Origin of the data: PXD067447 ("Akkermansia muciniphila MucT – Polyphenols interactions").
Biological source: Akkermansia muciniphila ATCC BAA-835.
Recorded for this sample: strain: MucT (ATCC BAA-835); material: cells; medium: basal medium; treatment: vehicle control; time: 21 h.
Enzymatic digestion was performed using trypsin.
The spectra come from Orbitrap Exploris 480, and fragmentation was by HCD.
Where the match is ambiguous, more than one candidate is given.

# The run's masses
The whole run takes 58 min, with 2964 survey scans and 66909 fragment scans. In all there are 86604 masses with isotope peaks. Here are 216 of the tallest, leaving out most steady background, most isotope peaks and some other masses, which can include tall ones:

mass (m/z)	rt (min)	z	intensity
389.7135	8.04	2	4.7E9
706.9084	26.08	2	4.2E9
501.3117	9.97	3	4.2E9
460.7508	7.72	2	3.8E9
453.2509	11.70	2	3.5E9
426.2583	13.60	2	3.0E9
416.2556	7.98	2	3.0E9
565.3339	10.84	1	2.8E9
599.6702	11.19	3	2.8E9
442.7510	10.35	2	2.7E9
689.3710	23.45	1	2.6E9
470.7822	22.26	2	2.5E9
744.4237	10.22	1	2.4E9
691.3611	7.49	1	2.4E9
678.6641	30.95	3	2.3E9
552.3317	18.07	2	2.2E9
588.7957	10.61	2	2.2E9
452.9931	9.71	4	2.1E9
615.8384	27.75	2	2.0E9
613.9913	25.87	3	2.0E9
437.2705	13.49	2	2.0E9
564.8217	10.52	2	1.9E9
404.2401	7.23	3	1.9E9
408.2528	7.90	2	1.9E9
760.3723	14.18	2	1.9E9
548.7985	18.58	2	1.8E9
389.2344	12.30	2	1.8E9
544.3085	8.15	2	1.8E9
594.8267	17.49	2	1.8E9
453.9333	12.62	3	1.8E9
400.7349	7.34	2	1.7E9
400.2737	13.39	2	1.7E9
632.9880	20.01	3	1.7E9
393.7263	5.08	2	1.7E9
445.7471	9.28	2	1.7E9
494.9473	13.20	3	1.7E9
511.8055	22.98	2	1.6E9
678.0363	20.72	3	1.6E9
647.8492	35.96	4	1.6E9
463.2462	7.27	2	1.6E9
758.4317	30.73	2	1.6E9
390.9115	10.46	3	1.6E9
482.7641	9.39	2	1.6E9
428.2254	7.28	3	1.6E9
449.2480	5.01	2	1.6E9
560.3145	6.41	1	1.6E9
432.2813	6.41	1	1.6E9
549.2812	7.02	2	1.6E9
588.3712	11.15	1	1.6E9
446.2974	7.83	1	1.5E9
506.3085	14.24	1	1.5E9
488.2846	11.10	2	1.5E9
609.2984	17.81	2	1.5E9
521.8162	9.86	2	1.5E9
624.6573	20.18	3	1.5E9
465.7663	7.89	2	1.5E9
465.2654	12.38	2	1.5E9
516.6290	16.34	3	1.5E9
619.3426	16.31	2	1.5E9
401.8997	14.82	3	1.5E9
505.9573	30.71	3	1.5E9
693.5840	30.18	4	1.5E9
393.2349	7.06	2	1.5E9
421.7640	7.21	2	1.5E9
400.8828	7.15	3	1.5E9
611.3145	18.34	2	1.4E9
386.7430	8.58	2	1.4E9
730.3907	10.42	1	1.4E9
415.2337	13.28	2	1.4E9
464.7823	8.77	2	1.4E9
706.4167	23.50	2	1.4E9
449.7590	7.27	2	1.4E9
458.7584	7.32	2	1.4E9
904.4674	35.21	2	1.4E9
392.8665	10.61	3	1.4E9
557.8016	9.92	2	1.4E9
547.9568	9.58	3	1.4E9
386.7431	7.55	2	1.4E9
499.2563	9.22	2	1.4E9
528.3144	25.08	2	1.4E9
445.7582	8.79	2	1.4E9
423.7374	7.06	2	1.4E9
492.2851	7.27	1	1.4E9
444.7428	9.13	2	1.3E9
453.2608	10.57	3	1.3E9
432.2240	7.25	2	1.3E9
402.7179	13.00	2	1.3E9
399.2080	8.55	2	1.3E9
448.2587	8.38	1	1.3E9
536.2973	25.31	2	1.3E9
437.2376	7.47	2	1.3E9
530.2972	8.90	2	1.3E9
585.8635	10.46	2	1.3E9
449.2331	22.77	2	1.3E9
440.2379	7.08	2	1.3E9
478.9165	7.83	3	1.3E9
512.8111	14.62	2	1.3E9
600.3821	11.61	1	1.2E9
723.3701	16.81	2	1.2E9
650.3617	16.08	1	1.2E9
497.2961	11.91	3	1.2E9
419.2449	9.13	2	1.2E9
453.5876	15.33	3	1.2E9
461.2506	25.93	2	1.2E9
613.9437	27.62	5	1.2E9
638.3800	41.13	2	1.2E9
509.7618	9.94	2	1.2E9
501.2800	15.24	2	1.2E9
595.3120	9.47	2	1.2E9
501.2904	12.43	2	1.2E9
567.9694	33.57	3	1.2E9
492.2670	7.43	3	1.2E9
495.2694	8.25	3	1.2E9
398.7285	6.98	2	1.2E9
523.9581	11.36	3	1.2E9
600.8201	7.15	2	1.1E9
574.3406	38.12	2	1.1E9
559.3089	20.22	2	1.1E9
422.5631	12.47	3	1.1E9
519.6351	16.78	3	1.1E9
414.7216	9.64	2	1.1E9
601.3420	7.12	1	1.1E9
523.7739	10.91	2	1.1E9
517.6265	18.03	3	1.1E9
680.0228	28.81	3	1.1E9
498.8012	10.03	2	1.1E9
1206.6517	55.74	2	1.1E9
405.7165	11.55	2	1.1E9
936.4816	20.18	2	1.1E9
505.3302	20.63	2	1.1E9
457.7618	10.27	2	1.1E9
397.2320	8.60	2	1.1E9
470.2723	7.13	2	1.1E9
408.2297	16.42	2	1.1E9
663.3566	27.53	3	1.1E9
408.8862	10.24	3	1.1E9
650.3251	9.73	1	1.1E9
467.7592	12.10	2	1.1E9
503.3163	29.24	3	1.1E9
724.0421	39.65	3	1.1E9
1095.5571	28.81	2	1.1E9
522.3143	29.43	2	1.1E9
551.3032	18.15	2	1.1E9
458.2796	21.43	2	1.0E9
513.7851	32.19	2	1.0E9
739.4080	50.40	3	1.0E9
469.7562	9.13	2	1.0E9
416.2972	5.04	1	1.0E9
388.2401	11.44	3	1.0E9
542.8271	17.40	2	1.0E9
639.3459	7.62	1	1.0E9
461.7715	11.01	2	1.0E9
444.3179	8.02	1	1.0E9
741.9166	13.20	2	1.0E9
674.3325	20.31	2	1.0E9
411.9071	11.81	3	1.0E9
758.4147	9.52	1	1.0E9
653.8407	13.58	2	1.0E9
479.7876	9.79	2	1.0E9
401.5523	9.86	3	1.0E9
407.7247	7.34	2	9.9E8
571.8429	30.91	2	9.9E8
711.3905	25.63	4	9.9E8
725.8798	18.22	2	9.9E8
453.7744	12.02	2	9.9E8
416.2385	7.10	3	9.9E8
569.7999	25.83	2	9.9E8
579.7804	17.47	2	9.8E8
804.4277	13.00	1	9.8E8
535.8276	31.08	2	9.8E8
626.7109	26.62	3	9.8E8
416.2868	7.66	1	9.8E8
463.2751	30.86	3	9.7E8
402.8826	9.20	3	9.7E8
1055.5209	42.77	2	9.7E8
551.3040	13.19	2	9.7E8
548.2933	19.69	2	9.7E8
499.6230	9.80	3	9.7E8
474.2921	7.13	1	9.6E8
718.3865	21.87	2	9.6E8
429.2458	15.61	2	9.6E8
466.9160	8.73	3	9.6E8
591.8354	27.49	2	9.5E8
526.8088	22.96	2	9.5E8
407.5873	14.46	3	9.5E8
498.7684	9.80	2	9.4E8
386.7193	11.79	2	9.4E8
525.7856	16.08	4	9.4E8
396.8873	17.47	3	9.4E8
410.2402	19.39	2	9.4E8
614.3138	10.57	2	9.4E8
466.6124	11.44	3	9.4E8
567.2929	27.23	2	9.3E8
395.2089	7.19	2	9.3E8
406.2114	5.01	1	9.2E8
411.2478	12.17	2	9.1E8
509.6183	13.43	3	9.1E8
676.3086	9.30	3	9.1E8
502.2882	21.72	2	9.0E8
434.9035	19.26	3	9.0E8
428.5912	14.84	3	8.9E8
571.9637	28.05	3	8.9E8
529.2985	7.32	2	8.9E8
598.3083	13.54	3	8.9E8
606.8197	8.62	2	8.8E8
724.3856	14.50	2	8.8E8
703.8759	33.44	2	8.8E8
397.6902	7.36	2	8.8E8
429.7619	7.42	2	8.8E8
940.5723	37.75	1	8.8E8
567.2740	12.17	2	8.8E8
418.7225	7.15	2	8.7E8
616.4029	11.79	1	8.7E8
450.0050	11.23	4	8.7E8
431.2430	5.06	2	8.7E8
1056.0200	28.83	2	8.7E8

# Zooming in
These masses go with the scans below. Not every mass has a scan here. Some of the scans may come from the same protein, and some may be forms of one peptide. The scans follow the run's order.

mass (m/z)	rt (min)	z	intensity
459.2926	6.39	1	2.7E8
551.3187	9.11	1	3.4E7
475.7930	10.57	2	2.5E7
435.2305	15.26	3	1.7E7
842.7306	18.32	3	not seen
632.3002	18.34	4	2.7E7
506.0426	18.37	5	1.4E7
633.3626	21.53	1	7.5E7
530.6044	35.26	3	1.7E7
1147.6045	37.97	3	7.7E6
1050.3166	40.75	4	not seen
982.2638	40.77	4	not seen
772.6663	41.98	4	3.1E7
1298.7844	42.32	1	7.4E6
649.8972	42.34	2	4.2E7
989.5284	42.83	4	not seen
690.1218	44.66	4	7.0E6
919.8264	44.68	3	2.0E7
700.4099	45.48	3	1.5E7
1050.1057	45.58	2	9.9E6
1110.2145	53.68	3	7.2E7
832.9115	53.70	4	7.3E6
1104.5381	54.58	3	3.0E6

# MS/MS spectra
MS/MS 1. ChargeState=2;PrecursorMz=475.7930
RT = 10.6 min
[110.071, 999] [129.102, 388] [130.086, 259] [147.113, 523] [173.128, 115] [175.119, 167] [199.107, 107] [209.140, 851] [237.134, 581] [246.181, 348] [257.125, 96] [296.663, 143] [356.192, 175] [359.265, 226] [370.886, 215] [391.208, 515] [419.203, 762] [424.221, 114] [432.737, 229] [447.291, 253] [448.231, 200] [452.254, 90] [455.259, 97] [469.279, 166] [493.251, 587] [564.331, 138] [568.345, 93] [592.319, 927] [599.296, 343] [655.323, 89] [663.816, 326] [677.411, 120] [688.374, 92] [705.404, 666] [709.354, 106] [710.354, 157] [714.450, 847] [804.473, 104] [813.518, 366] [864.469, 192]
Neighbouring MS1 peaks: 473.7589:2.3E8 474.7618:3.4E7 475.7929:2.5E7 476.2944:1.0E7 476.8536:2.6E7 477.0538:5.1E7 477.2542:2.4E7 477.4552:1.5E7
Fragment ions:
y1 147.113
y2 246.181
y3 359.265
y7 714.450
y8 813.518
b2 237.134
b5 493.251
b6 592.319
b6 2+ 296.663
b7 705.404
b8 804.473
y1-H2O 129.102
y1-NH3 130.086
b7-NH3 688.374
a2 209.140
a7 677.411
internal ANA 257.125
internal VANA 356.192
H immonium 110.071
Leading candidate: HVANAVLVK
Probability correct: 0.99

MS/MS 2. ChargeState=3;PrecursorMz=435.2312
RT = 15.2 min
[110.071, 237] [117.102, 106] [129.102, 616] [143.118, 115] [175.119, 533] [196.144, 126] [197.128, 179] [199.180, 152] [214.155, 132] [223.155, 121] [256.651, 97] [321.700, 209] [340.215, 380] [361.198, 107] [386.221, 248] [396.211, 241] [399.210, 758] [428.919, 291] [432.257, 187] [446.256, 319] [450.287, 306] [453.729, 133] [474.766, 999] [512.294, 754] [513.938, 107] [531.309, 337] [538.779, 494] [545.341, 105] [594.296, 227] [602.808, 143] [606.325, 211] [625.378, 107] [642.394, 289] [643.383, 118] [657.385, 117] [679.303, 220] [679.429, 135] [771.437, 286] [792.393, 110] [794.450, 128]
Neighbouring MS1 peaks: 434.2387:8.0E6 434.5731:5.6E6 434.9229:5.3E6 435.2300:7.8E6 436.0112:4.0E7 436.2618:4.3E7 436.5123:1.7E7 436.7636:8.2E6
Fragment ions:
y1 175.119
y3 399.210
y4 512.294
y4 2+ 256.651
y5 625.378
b6 679.303
b7 792.393
H immonium 110.071
Leading candidate: DNKYSAIISHR
Probability correct: 0.90

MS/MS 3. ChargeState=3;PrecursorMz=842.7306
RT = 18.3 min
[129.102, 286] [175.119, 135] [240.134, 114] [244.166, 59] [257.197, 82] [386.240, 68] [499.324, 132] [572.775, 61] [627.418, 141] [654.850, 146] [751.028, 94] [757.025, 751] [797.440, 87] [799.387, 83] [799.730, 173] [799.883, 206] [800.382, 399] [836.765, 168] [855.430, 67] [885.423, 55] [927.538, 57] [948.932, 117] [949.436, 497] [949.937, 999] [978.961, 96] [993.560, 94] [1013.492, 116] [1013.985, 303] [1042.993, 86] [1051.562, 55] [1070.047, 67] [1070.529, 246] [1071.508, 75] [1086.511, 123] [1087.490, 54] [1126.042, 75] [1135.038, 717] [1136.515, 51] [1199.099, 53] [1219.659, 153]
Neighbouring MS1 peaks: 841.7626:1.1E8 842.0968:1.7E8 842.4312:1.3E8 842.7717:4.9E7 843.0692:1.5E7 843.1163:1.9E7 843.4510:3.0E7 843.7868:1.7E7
Fragment ions:
y1 175.119
y17 2+ 978.961
y19 2+ 1042.993
y20 2+ 1086.511
y21 2+ 1135.038
y21 3+ 757.025
y21-H2O 2+ 1126.042
b3-H2O 240.134
Leading candidate: ASVPSGASTGEHEAWELRDGDAKR
Probability correct: 0.60
Probably co-isolated: GGGVKAQQEPVKEPEPVPVVEEPK, charge 3, m/z 843.12; its peaks: y2 244.166, y7 797.440, b9 855.430, y9 993.560, b11 1051.562, y11 1219.659

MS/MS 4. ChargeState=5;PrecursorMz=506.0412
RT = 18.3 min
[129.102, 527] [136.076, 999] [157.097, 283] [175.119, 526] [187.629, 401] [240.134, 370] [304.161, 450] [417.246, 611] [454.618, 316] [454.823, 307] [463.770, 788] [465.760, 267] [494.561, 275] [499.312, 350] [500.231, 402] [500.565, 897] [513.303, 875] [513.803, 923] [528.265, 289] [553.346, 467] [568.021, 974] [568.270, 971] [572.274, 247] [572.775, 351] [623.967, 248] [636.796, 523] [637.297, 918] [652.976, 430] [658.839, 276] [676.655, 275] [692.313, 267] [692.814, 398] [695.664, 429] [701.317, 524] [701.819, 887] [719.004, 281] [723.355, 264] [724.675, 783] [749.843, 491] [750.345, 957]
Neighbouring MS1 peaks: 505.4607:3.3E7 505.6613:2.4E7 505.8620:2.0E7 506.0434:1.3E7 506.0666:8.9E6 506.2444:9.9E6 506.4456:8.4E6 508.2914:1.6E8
Fragment ions:
y1 175.119
y3 2+ 187.629
y8 2+ 465.760
y11 2+ 658.839
y12 2+ 723.355
y13 3+ 528.265
y16 3+ 623.967
y17 3+ 652.976
y18 3+ 676.655
y19 3+ 695.664
y20 3+ 724.675
y21 5+ 454.618
b3-H2O 240.134
y21 5+ 13C 454.823
Leading candidate: ASVPSGASTGEHEAWELRDGDAKR
Probability correct: 0.90

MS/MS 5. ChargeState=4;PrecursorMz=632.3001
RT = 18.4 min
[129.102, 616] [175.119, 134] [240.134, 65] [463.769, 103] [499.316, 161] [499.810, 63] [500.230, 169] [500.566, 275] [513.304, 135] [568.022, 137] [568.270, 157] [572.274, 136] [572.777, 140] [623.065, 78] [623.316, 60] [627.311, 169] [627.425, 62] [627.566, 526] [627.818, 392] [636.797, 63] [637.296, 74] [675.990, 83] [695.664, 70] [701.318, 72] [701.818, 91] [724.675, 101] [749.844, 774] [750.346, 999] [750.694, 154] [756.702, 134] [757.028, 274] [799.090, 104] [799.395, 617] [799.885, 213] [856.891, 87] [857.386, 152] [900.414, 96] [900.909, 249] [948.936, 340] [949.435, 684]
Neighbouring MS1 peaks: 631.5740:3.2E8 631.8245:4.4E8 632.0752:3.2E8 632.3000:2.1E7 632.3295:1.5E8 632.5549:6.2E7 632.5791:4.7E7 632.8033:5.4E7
Same neutral mass as scan 4, in a different charge state and at about the same time. Shared peaks include that scan's y1, y19 3+ and y20 3+.
Fragment ions:
y1 175.119
y10 2+ 623.316
y19 3+ 695.664
y20 3+ 724.675
y21 3+ 757.028
y21 4+ 568.022
b3-H2O 240.134
y21 4+ 13C 568.270
Leading candidate: ASVPSGASTGEHEAWELRDGDAKR
Probability correct: 0.60

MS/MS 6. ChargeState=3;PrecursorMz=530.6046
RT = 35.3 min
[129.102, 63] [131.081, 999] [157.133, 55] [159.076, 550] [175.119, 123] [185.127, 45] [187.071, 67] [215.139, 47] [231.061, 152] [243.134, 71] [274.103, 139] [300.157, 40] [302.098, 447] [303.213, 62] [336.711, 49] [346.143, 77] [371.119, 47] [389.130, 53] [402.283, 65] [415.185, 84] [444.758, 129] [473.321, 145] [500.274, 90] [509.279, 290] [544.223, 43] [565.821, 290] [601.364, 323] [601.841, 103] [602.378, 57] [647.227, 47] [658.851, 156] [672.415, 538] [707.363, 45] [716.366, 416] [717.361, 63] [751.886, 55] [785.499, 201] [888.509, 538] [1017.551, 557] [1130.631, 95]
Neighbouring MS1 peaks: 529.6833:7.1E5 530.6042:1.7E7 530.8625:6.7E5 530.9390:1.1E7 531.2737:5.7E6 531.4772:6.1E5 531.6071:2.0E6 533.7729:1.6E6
Fragment ions:
y1 175.119
y2 303.213
y3 402.283
y4 473.321
y6 672.415
y6 2+ 336.711
y7 785.499
y8 888.509
y8 2+ 444.758
y9 1017.551
y9 2+ 509.279
y10 1130.631
y10 2+ 565.821
y12 2+ 658.851
y13 2+ 716.366
y14 2+ 751.886
b2 159.076
b3 274.103
b4 389.130
y9-H2O 2+ 500.274
y13-H2O 2+ 707.363
b4-H2O 371.119
a2 131.081
internal AL-CO 157.133
internal AL 185.127
internal AD 187.071
internal LE-CO 215.139
internal DD 231.061
internal LE 243.134
internal DAL 300.157
internal ADD 302.098
internal LEC 346.143
internal DDAL 415.185
Leading candidate: SADDALECIAQAVKR
Probability correct: 0.99

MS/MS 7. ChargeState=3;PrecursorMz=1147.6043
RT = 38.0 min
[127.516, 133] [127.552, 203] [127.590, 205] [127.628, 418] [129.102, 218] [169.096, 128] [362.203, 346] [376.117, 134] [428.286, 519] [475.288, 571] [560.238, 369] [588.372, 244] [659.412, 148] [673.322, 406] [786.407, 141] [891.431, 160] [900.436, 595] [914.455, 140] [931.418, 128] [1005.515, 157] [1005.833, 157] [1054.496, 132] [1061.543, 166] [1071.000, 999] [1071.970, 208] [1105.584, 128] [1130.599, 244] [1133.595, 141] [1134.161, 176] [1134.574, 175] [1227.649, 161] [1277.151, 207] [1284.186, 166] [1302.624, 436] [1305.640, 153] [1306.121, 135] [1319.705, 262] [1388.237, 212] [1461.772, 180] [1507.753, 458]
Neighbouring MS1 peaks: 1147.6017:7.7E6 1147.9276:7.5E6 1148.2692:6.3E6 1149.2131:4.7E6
Fragment ions:
y4 428.286
y11 1061.543
b20 2+ 1105.584
y1-H2O 129.102
y17-H2O 2+ 786.407
Leading candidate: YGAEVFHALKDVLHDRGLSTAVGDEGGFAPALK
Probability correct: 0.60

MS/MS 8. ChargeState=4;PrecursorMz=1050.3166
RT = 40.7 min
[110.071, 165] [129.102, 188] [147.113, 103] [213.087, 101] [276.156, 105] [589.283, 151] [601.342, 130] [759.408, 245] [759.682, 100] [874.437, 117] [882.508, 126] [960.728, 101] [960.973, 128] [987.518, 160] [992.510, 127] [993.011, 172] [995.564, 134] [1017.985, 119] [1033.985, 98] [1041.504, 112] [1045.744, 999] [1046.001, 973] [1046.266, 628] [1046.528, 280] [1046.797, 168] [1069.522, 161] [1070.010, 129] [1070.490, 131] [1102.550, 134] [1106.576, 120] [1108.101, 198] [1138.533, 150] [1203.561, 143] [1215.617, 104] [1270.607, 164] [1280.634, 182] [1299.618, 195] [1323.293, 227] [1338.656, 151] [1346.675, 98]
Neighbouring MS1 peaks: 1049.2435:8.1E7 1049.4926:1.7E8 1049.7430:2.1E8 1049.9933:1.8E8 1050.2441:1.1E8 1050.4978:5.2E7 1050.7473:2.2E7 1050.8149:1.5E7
Fragment ions:
y5 601.342
y7 759.408
y8 874.437
y9 987.518
y10 1102.550
y11 1215.617
y12 1346.675
b8 882.508
b21 2+ 1108.101
H immonium 110.071
Leading candidate: AVENINKIIAPEISGHDATLQPAIDKIMIDLDGTPNKSR
Probability correct: 0.60

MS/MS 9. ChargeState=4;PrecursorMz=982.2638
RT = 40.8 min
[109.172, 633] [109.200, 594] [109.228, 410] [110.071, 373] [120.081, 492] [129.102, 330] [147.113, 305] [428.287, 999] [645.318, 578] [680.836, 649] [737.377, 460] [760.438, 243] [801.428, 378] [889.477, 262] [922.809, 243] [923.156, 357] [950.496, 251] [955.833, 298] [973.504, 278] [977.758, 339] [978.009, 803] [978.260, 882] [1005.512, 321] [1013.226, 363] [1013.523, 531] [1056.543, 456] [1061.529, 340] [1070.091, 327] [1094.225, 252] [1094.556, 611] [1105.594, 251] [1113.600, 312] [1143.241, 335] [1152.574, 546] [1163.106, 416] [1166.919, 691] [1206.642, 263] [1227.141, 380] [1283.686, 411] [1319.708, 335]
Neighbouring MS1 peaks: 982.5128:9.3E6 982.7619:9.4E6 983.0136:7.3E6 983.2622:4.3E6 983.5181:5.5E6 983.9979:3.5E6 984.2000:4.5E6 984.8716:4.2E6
Fragment ions:
y1 147.113
y4 428.287
y8 760.438
y9 889.477
y11 1061.529
y22 2+ 1105.594
y23 2+ 1163.106
y24 2+ 1227.141
y25 2+ 1283.686
b9 1005.512
b10 1152.574
b11 2+ 645.318
b12 2+ 680.836
b13 2+ 737.377
b14 2+ 801.428
b25 3+ 922.809
b26 3+ 955.833
b31 3+ 1094.225
b32 3+ 1143.241
b33 3+ 1166.919
y1-H2O 129.102
parent-H2O 4+ 977.758
parent-NH3 4+ 978.009
H immonium 110.071
F immonium 120.081
parent-NH3 4+ 13C 978.260
b31 3+ 13C 1094.556
Leading candidate: ESLRYGAEVFHALKDVLHDRGLSTAVGDEGGFAPALK
Probability correct: 0.90

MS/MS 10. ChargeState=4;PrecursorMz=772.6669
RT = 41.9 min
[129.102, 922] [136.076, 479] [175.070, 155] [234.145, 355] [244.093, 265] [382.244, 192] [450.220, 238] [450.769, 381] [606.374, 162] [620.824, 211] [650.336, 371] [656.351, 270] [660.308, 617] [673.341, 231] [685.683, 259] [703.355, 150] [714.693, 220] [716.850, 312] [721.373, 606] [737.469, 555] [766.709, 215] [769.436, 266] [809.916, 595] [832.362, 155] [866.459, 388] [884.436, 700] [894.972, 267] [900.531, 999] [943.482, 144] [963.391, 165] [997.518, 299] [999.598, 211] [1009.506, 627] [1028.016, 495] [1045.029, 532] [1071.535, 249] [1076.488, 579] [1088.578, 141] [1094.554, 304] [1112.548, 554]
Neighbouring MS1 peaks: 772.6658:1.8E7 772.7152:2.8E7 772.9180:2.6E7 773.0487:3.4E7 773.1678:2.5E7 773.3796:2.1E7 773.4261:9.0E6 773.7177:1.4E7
Fragment ions:
y3 382.244
y7 737.469
y8 900.531
y8 2+ 450.769
y9 999.598
b13 2+ 809.916
b14 2+ 866.459
b15 2+ 894.972
b17 2+ 1009.506
b17 3+ 673.341
b18 2+ 1045.029
b19 2+ 1094.554
b16-NH3 2+ 943.482
Y immonium 136.076
Leading candidate: MAKYNQLLRIEEELGNDAVYGGKIHIL
Probability correct: 0.90
Probably co-isolated: SSSPAMRDMLKDLYASISESK, charge 3, m/z 772.71; its peaks: b2 175.070, y2 234.145, y4 450.220, y6 650.336, y7 721.373, b8 832.362, y8 884.436, y9 997.518, b10 1076.488, y10 1112.548

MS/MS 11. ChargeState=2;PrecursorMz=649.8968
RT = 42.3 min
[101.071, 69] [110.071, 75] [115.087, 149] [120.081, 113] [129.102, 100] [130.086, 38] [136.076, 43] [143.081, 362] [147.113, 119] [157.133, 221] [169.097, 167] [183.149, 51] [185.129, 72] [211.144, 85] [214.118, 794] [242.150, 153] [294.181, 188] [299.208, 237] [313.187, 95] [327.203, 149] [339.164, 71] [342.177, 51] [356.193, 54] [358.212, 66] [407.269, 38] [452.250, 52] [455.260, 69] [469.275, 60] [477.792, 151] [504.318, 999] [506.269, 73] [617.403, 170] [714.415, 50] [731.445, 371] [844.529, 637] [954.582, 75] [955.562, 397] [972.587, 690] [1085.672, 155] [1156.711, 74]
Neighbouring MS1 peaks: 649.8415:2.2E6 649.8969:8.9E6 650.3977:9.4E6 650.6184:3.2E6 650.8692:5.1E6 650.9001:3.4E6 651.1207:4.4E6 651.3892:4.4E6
Fragment ions:
y1 147.113
y2 294.181
y3 407.269
y4 504.318
y5 617.403
y6 731.445
y7 844.529
y8 972.587
y9 1085.672
y10 1156.711
b2 143.081
b3 214.118
b4 327.203
b5 455.260
y1-H2O 129.102
y1-NH3 130.086
y6-NH3 714.415
y8-NH3 955.562
a2 115.087
a4 299.208
internal AI-CO 157.133
internal LP-CO 183.149
internal AI 185.129
internal LP 211.144
internal IQ 242.150
internal AIQ 313.187
internal QLN 356.193
internal PLF 358.212
internal IQLN 469.275
Q immonium 101.071
F immonium 120.081
Leading candidate: AAAIQLNLPLFK
Probability correct: 0.99

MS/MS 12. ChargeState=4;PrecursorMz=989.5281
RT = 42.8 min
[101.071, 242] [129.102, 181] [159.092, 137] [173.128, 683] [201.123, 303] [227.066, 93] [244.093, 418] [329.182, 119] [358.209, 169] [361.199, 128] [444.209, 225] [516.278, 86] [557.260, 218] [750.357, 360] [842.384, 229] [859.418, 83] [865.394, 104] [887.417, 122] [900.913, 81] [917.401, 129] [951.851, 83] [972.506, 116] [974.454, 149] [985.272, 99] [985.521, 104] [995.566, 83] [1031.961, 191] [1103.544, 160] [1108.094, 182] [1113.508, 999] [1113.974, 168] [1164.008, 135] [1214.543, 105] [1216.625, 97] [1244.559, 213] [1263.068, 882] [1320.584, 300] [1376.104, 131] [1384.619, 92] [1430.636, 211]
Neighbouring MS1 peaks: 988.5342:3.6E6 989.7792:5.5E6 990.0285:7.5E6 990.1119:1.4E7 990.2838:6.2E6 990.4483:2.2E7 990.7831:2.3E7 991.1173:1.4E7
Fragment ions:
y3 358.209
y5 516.278
y8 859.418
y9 972.506
y10 1103.544
y11 1216.625
b21 2+ 1108.094
y1-H2O 129.102
y8-NH3 842.384
parent-NH3 4+ 985.272
Q immonium 101.071
parent-NH3 4+ 13C 985.521
Leading candidate: AVENINKIIAPEISGHDATLQPAIDKIMIDLDGTPNK
Probability correct: 0.60
Probably co-isolated: TVQDPTTYDFAGEIWMPEHPYEWR, charge 3, m/z 990.11; its peaks: b2 201.123, b3 329.182, y2 361.199, b4 444.209, y5 750.357, y6 887.417, y8 1113.508, y9 1244.559, y10 1430.636

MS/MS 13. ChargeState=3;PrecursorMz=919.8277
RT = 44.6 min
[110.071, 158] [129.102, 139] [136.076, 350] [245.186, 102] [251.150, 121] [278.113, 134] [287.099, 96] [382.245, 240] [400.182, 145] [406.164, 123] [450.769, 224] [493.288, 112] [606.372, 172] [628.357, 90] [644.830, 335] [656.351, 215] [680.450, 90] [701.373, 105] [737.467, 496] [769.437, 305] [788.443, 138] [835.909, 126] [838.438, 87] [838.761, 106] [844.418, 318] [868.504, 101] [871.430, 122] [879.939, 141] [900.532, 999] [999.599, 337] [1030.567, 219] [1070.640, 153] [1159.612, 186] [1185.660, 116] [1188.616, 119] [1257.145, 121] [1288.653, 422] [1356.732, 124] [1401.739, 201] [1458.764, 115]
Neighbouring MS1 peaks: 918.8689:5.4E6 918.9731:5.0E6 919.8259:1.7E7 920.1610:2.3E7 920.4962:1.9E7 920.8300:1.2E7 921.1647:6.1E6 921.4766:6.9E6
Relative to scan 10, this peptide measures about 330.18 Da lighter. The peaks in common include that scan's y3, y7, y8, y8 2+ and y9. Shifted by that mass, divided by the ion's charge: scan 10's b13 2+ to 644.830 (b10 2+ here), b14 2+ to 701.373 (b11 2+ here), b17 2+ to 844.418 (b14 2+ here), b18 2+ to 879.939 (b15 2+ here).
Fragment ions:
y2 245.186
y3 382.245
y6 680.450
y7 737.467
y8 900.532
y8 2+ 450.769
y9 999.599
y10 1070.640
y11 1185.660
y13 1356.732
b2 278.113
b6 788.443
b8 1030.567
b9 1159.612
b10 1288.653
b10 2+ 644.830
b11 1401.739
b11 2+ 701.373
b12 1458.764
b14 2+ 844.418
b15 2+ 879.939
b21 2+ 1188.616
b22 2+ 1257.145
b14-NH3 2+ 835.909
b15-NH3 2+ 871.430
internal IH 251.150
internal GND 287.099
internal LGND 400.182
H immonium 110.071
Y immonium 136.076
Leading candidate: YNQLLRIEEELGNDAVYGGKIHIL
Probability correct: 0.99

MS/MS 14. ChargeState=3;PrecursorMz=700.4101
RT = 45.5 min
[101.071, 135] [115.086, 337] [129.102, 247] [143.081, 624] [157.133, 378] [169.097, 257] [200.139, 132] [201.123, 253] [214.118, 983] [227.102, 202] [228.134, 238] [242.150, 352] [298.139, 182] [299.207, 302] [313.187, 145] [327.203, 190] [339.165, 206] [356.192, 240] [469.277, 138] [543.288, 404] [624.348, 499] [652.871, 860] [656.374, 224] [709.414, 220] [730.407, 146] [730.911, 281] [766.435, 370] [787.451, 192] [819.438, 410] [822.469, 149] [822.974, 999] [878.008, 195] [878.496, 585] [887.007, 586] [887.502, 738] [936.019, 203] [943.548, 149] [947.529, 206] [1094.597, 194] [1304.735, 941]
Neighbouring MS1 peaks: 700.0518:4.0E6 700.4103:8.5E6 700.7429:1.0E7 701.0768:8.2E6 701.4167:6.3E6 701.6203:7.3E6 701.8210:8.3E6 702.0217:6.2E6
Compared with scan 11, this peptide measures about 800.43 Da heavier. Recurring here: scan 11's b2, b3 and b4. Shifted by that mass: that scan's y1 to 947.529 (y9 here), y2 to 1094.597 (y10 here), y4 to 1304.735 (y12 here).
Fragment ions:
y6 543.288
y7 656.374
y8 819.438
y9 947.529
y10 1094.597
y12 1304.735
y12 2+ 652.871
y13 2+ 709.414
y14 2+ 766.435
y15 2+ 822.974
y16 2+ 887.007
y17 2+ 943.548
b2 143.081
b3 214.118
b4 327.203
y1-H2O 129.102
y2-H2O 200.139
y2-NH3 201.123
y16-NH3 2+ 878.496
a2 115.086
a4 299.207
internal LN 228.134
internal IQ 242.150
internal AIQ 313.187
internal QLN 356.192
internal IQLN 469.277
Q immonium 101.071
y16 2+ 13C 887.502
Leading candidate: AAAIQLNLPLFKYLGGPNAK
Probability correct: 0.90

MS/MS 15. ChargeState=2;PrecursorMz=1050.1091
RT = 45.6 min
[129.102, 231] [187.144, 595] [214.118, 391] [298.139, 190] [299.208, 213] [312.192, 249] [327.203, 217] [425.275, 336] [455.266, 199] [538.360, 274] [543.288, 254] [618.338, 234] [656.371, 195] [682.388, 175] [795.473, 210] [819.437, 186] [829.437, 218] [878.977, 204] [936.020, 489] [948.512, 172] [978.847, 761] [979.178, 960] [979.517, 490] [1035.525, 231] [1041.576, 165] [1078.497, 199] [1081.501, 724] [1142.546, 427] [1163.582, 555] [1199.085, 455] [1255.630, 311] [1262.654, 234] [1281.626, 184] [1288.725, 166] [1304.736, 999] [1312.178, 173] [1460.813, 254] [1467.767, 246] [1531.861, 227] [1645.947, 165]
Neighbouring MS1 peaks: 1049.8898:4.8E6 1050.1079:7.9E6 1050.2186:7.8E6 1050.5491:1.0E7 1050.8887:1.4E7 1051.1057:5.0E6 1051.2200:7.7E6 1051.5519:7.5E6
Same neutral mass as scan 14, at another charge and at about the same time. The peaks in common include scan 14's b3, b4, y6, y7, y8 and y12.
Fragment ions:
y6 543.288
y7 656.371
y8 819.437
y12 1304.736
y14 1531.861
b3 214.118
b4 327.203
b5 455.266
b7 682.388
b8 795.473
y1-H2O 129.102
a4 299.208
Leading candidate: AAAIQLNLPLFKYLGGPNAK
Probability correct: 0.90
Probably co-isolated: TIPTLLIIKDGEIMDTMVGASSKDAIMQR, charge 3, m/z 1049.89; its peaks: b3 312.192, y5 618.338, y9 1035.525, y11 1163.582, y12 1262.654

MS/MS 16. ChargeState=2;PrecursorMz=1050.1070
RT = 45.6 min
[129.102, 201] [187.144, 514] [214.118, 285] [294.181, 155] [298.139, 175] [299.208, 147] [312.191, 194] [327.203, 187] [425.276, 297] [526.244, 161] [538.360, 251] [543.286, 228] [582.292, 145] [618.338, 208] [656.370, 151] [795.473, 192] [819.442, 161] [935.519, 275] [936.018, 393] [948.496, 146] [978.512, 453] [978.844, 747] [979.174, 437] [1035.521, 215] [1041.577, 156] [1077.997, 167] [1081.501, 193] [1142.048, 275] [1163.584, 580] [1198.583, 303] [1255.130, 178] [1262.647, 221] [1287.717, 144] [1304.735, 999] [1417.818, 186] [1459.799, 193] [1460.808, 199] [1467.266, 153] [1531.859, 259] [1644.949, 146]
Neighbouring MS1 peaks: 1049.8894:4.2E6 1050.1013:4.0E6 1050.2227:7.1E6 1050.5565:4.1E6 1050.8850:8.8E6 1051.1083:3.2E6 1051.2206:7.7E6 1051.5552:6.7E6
Same precursor as scan 15 and at about the same time. Recurring here: that scan's b3, b4, b8, y6, y7, y8, y12 and y14.
Fragment ions:
y6 543.286
y7 656.370
y8 819.442
y12 1304.735
y13 1417.818
y14 1531.859
y15 1644.949
b3 214.118
b4 327.203
b8 795.473
y1-H2O 129.102
y12-NH3 1287.717
a4 299.208
Leading candidate: AAAIQLNLPLFKYLGGPNAK
Probability correct: 0.90
Probably co-isolated: TIPTLLIIKDGEIMDTMVGASSKDAIMQR, charge 3, m/z 1049.89; its peaks: b3 312.191, y5 618.338, y8 948.496, y9 1035.521, y11 1163.584, y12 1262.647

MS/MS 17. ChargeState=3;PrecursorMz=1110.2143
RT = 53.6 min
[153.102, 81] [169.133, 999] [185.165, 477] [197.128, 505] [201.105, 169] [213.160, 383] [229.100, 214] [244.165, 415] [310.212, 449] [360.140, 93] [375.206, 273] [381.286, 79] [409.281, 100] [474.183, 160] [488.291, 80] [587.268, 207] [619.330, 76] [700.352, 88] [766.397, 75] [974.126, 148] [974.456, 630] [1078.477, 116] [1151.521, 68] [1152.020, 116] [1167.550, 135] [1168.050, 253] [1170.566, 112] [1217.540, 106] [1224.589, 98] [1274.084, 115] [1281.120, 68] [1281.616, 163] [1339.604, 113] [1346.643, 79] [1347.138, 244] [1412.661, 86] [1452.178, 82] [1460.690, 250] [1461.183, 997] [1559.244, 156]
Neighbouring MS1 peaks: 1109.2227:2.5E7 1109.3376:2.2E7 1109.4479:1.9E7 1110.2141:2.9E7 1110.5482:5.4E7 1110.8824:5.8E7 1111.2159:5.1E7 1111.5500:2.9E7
Fragment ions:
y2 244.165
y3 375.206
y4 488.291
y5 619.330
y6 766.397
y9 1170.566
y21 2+ 1167.550
y23 2+ 1281.120
y24 2+ 1346.643
y26 2+ 1460.690
b2 213.160
b3 310.212
b4 409.281
y26-NH3 2+ 1452.178
b25-NH3 2+ 1347.138
b26-NH3 2+ 1412.661
a2 185.165
a4 381.286
internal PMM 360.140
internal PMMN 474.183
internal PMMNI 587.268
internal PMMNII 700.352
y21 2+ 13C 1168.050
y23 2+ 13C 1281.616
Leading candidate: VLPVPMMNIINGGAHSDSPIDFQEFMIMPK
Probability correct: 0.90

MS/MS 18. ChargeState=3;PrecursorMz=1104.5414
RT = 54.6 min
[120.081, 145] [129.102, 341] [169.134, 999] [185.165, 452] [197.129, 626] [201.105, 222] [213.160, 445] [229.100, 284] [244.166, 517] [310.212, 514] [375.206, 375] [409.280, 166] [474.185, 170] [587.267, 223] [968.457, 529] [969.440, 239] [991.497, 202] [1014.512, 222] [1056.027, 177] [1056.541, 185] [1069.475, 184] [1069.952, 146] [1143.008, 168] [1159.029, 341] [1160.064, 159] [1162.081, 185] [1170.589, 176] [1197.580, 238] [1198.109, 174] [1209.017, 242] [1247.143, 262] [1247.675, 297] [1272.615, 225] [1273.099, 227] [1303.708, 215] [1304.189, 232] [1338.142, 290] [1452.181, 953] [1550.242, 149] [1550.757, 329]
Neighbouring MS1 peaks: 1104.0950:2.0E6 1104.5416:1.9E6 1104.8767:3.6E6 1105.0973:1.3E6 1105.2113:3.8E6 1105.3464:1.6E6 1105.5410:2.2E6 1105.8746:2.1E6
Fragment ions:
y2 244.166
y3 375.206
y9 1170.589
y21 2+ 1159.029
y23 2+ 1272.615
y24 2+ 1338.142
y26 2+ 1452.181
y28 2+ 1550.242
b2 213.160
b3 310.212
b4 409.280
y1-H2O 129.102
a2 185.165
internal PMMN 474.185
internal PMMNI 587.267
F immonium 120.081
Leading candidate: VLPVPMMNIIN[Ammonia-loss]GGAHSDSPIDFQEFMIMPK
Probability correct: 0.20
Not ruled out: VLPVPMMNIINGGAHSDSPIDFQ[Ammonia-loss]EFMIMPK, probability 0.10
The site of the modification is ambiguous.

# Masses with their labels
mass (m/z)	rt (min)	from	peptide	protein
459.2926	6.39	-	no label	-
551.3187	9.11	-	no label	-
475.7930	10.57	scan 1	HVANAVLVK	eno
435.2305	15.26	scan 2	DNKYSAIISHR	eno
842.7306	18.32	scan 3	ASVPSGASTGEHEAWELRDGDAKR (uncertain)	eno, if the peptide is right
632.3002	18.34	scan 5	ASVPSGASTGEHEAWELRDGDAKR (uncertain)	eno, if the peptide is right
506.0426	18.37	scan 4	ASVPSGASTGEHEAWELRDGDAKR	eno
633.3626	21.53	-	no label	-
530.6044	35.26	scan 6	SADDALECIAQAVKR	eno
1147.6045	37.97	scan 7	YGAEVFHALKDVLHDRGLSTAVGDEGGFAPALK (uncertain)	eno, if the peptide is right
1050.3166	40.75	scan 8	AVENINKIIAPEISGHDATLQPAIDKIMIDLDGTPNKSR (uncertain)	eno, if the peptide is right
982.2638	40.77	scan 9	ESLRYGAEVFHALKDVLHDRGLSTAVGDEGGFAPALK	eno
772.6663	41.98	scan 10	MAKYNQLLRIEEELGNDAVYGGKIHIL	eno
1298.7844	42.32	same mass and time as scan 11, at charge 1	AAAIQLNLPLFK	eno
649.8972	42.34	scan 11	AAAIQLNLPLFK	eno
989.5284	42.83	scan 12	AVENINKIIAPEISGHDATLQPAIDKIMIDLDGTPNK (uncertain)	eno, if the peptide is right
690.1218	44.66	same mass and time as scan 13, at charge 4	YNQLLRIEEELGNDAVYGGKIHIL	eno
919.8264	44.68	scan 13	YNQLLRIEEELGNDAVYGGKIHIL	eno
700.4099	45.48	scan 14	AAAIQLNLPLFKYLGGPNAK	eno
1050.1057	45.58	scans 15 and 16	AAAIQLNLPLFKYLGGPNAK	eno
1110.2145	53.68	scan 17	VLPVPMMNIINGGAHSDSPIDFQEFMIMPK	eno
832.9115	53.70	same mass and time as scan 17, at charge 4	VLPVPMMNIINGGAHSDSPIDFQEFMIMPK	eno
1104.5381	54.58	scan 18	VLPVPMMNIIN[Ammonia-loss]GGAHSDSPIDFQEFMIMPK (only a guess)	eno, if the peptide is right

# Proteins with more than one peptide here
- Scans 1, 2, 4, 6, 9, 10, 11, 13, 14, 15, 16 and 17: 10 peptides of Enolase (eno, A0AAX0WI26). These scans cover residues 37-60, 123-172, 179-230, 334-342, 361-371 and 403-429 of its 429 residues. Scans 3, 5, 7, 8, 12 and 18 may belong here too.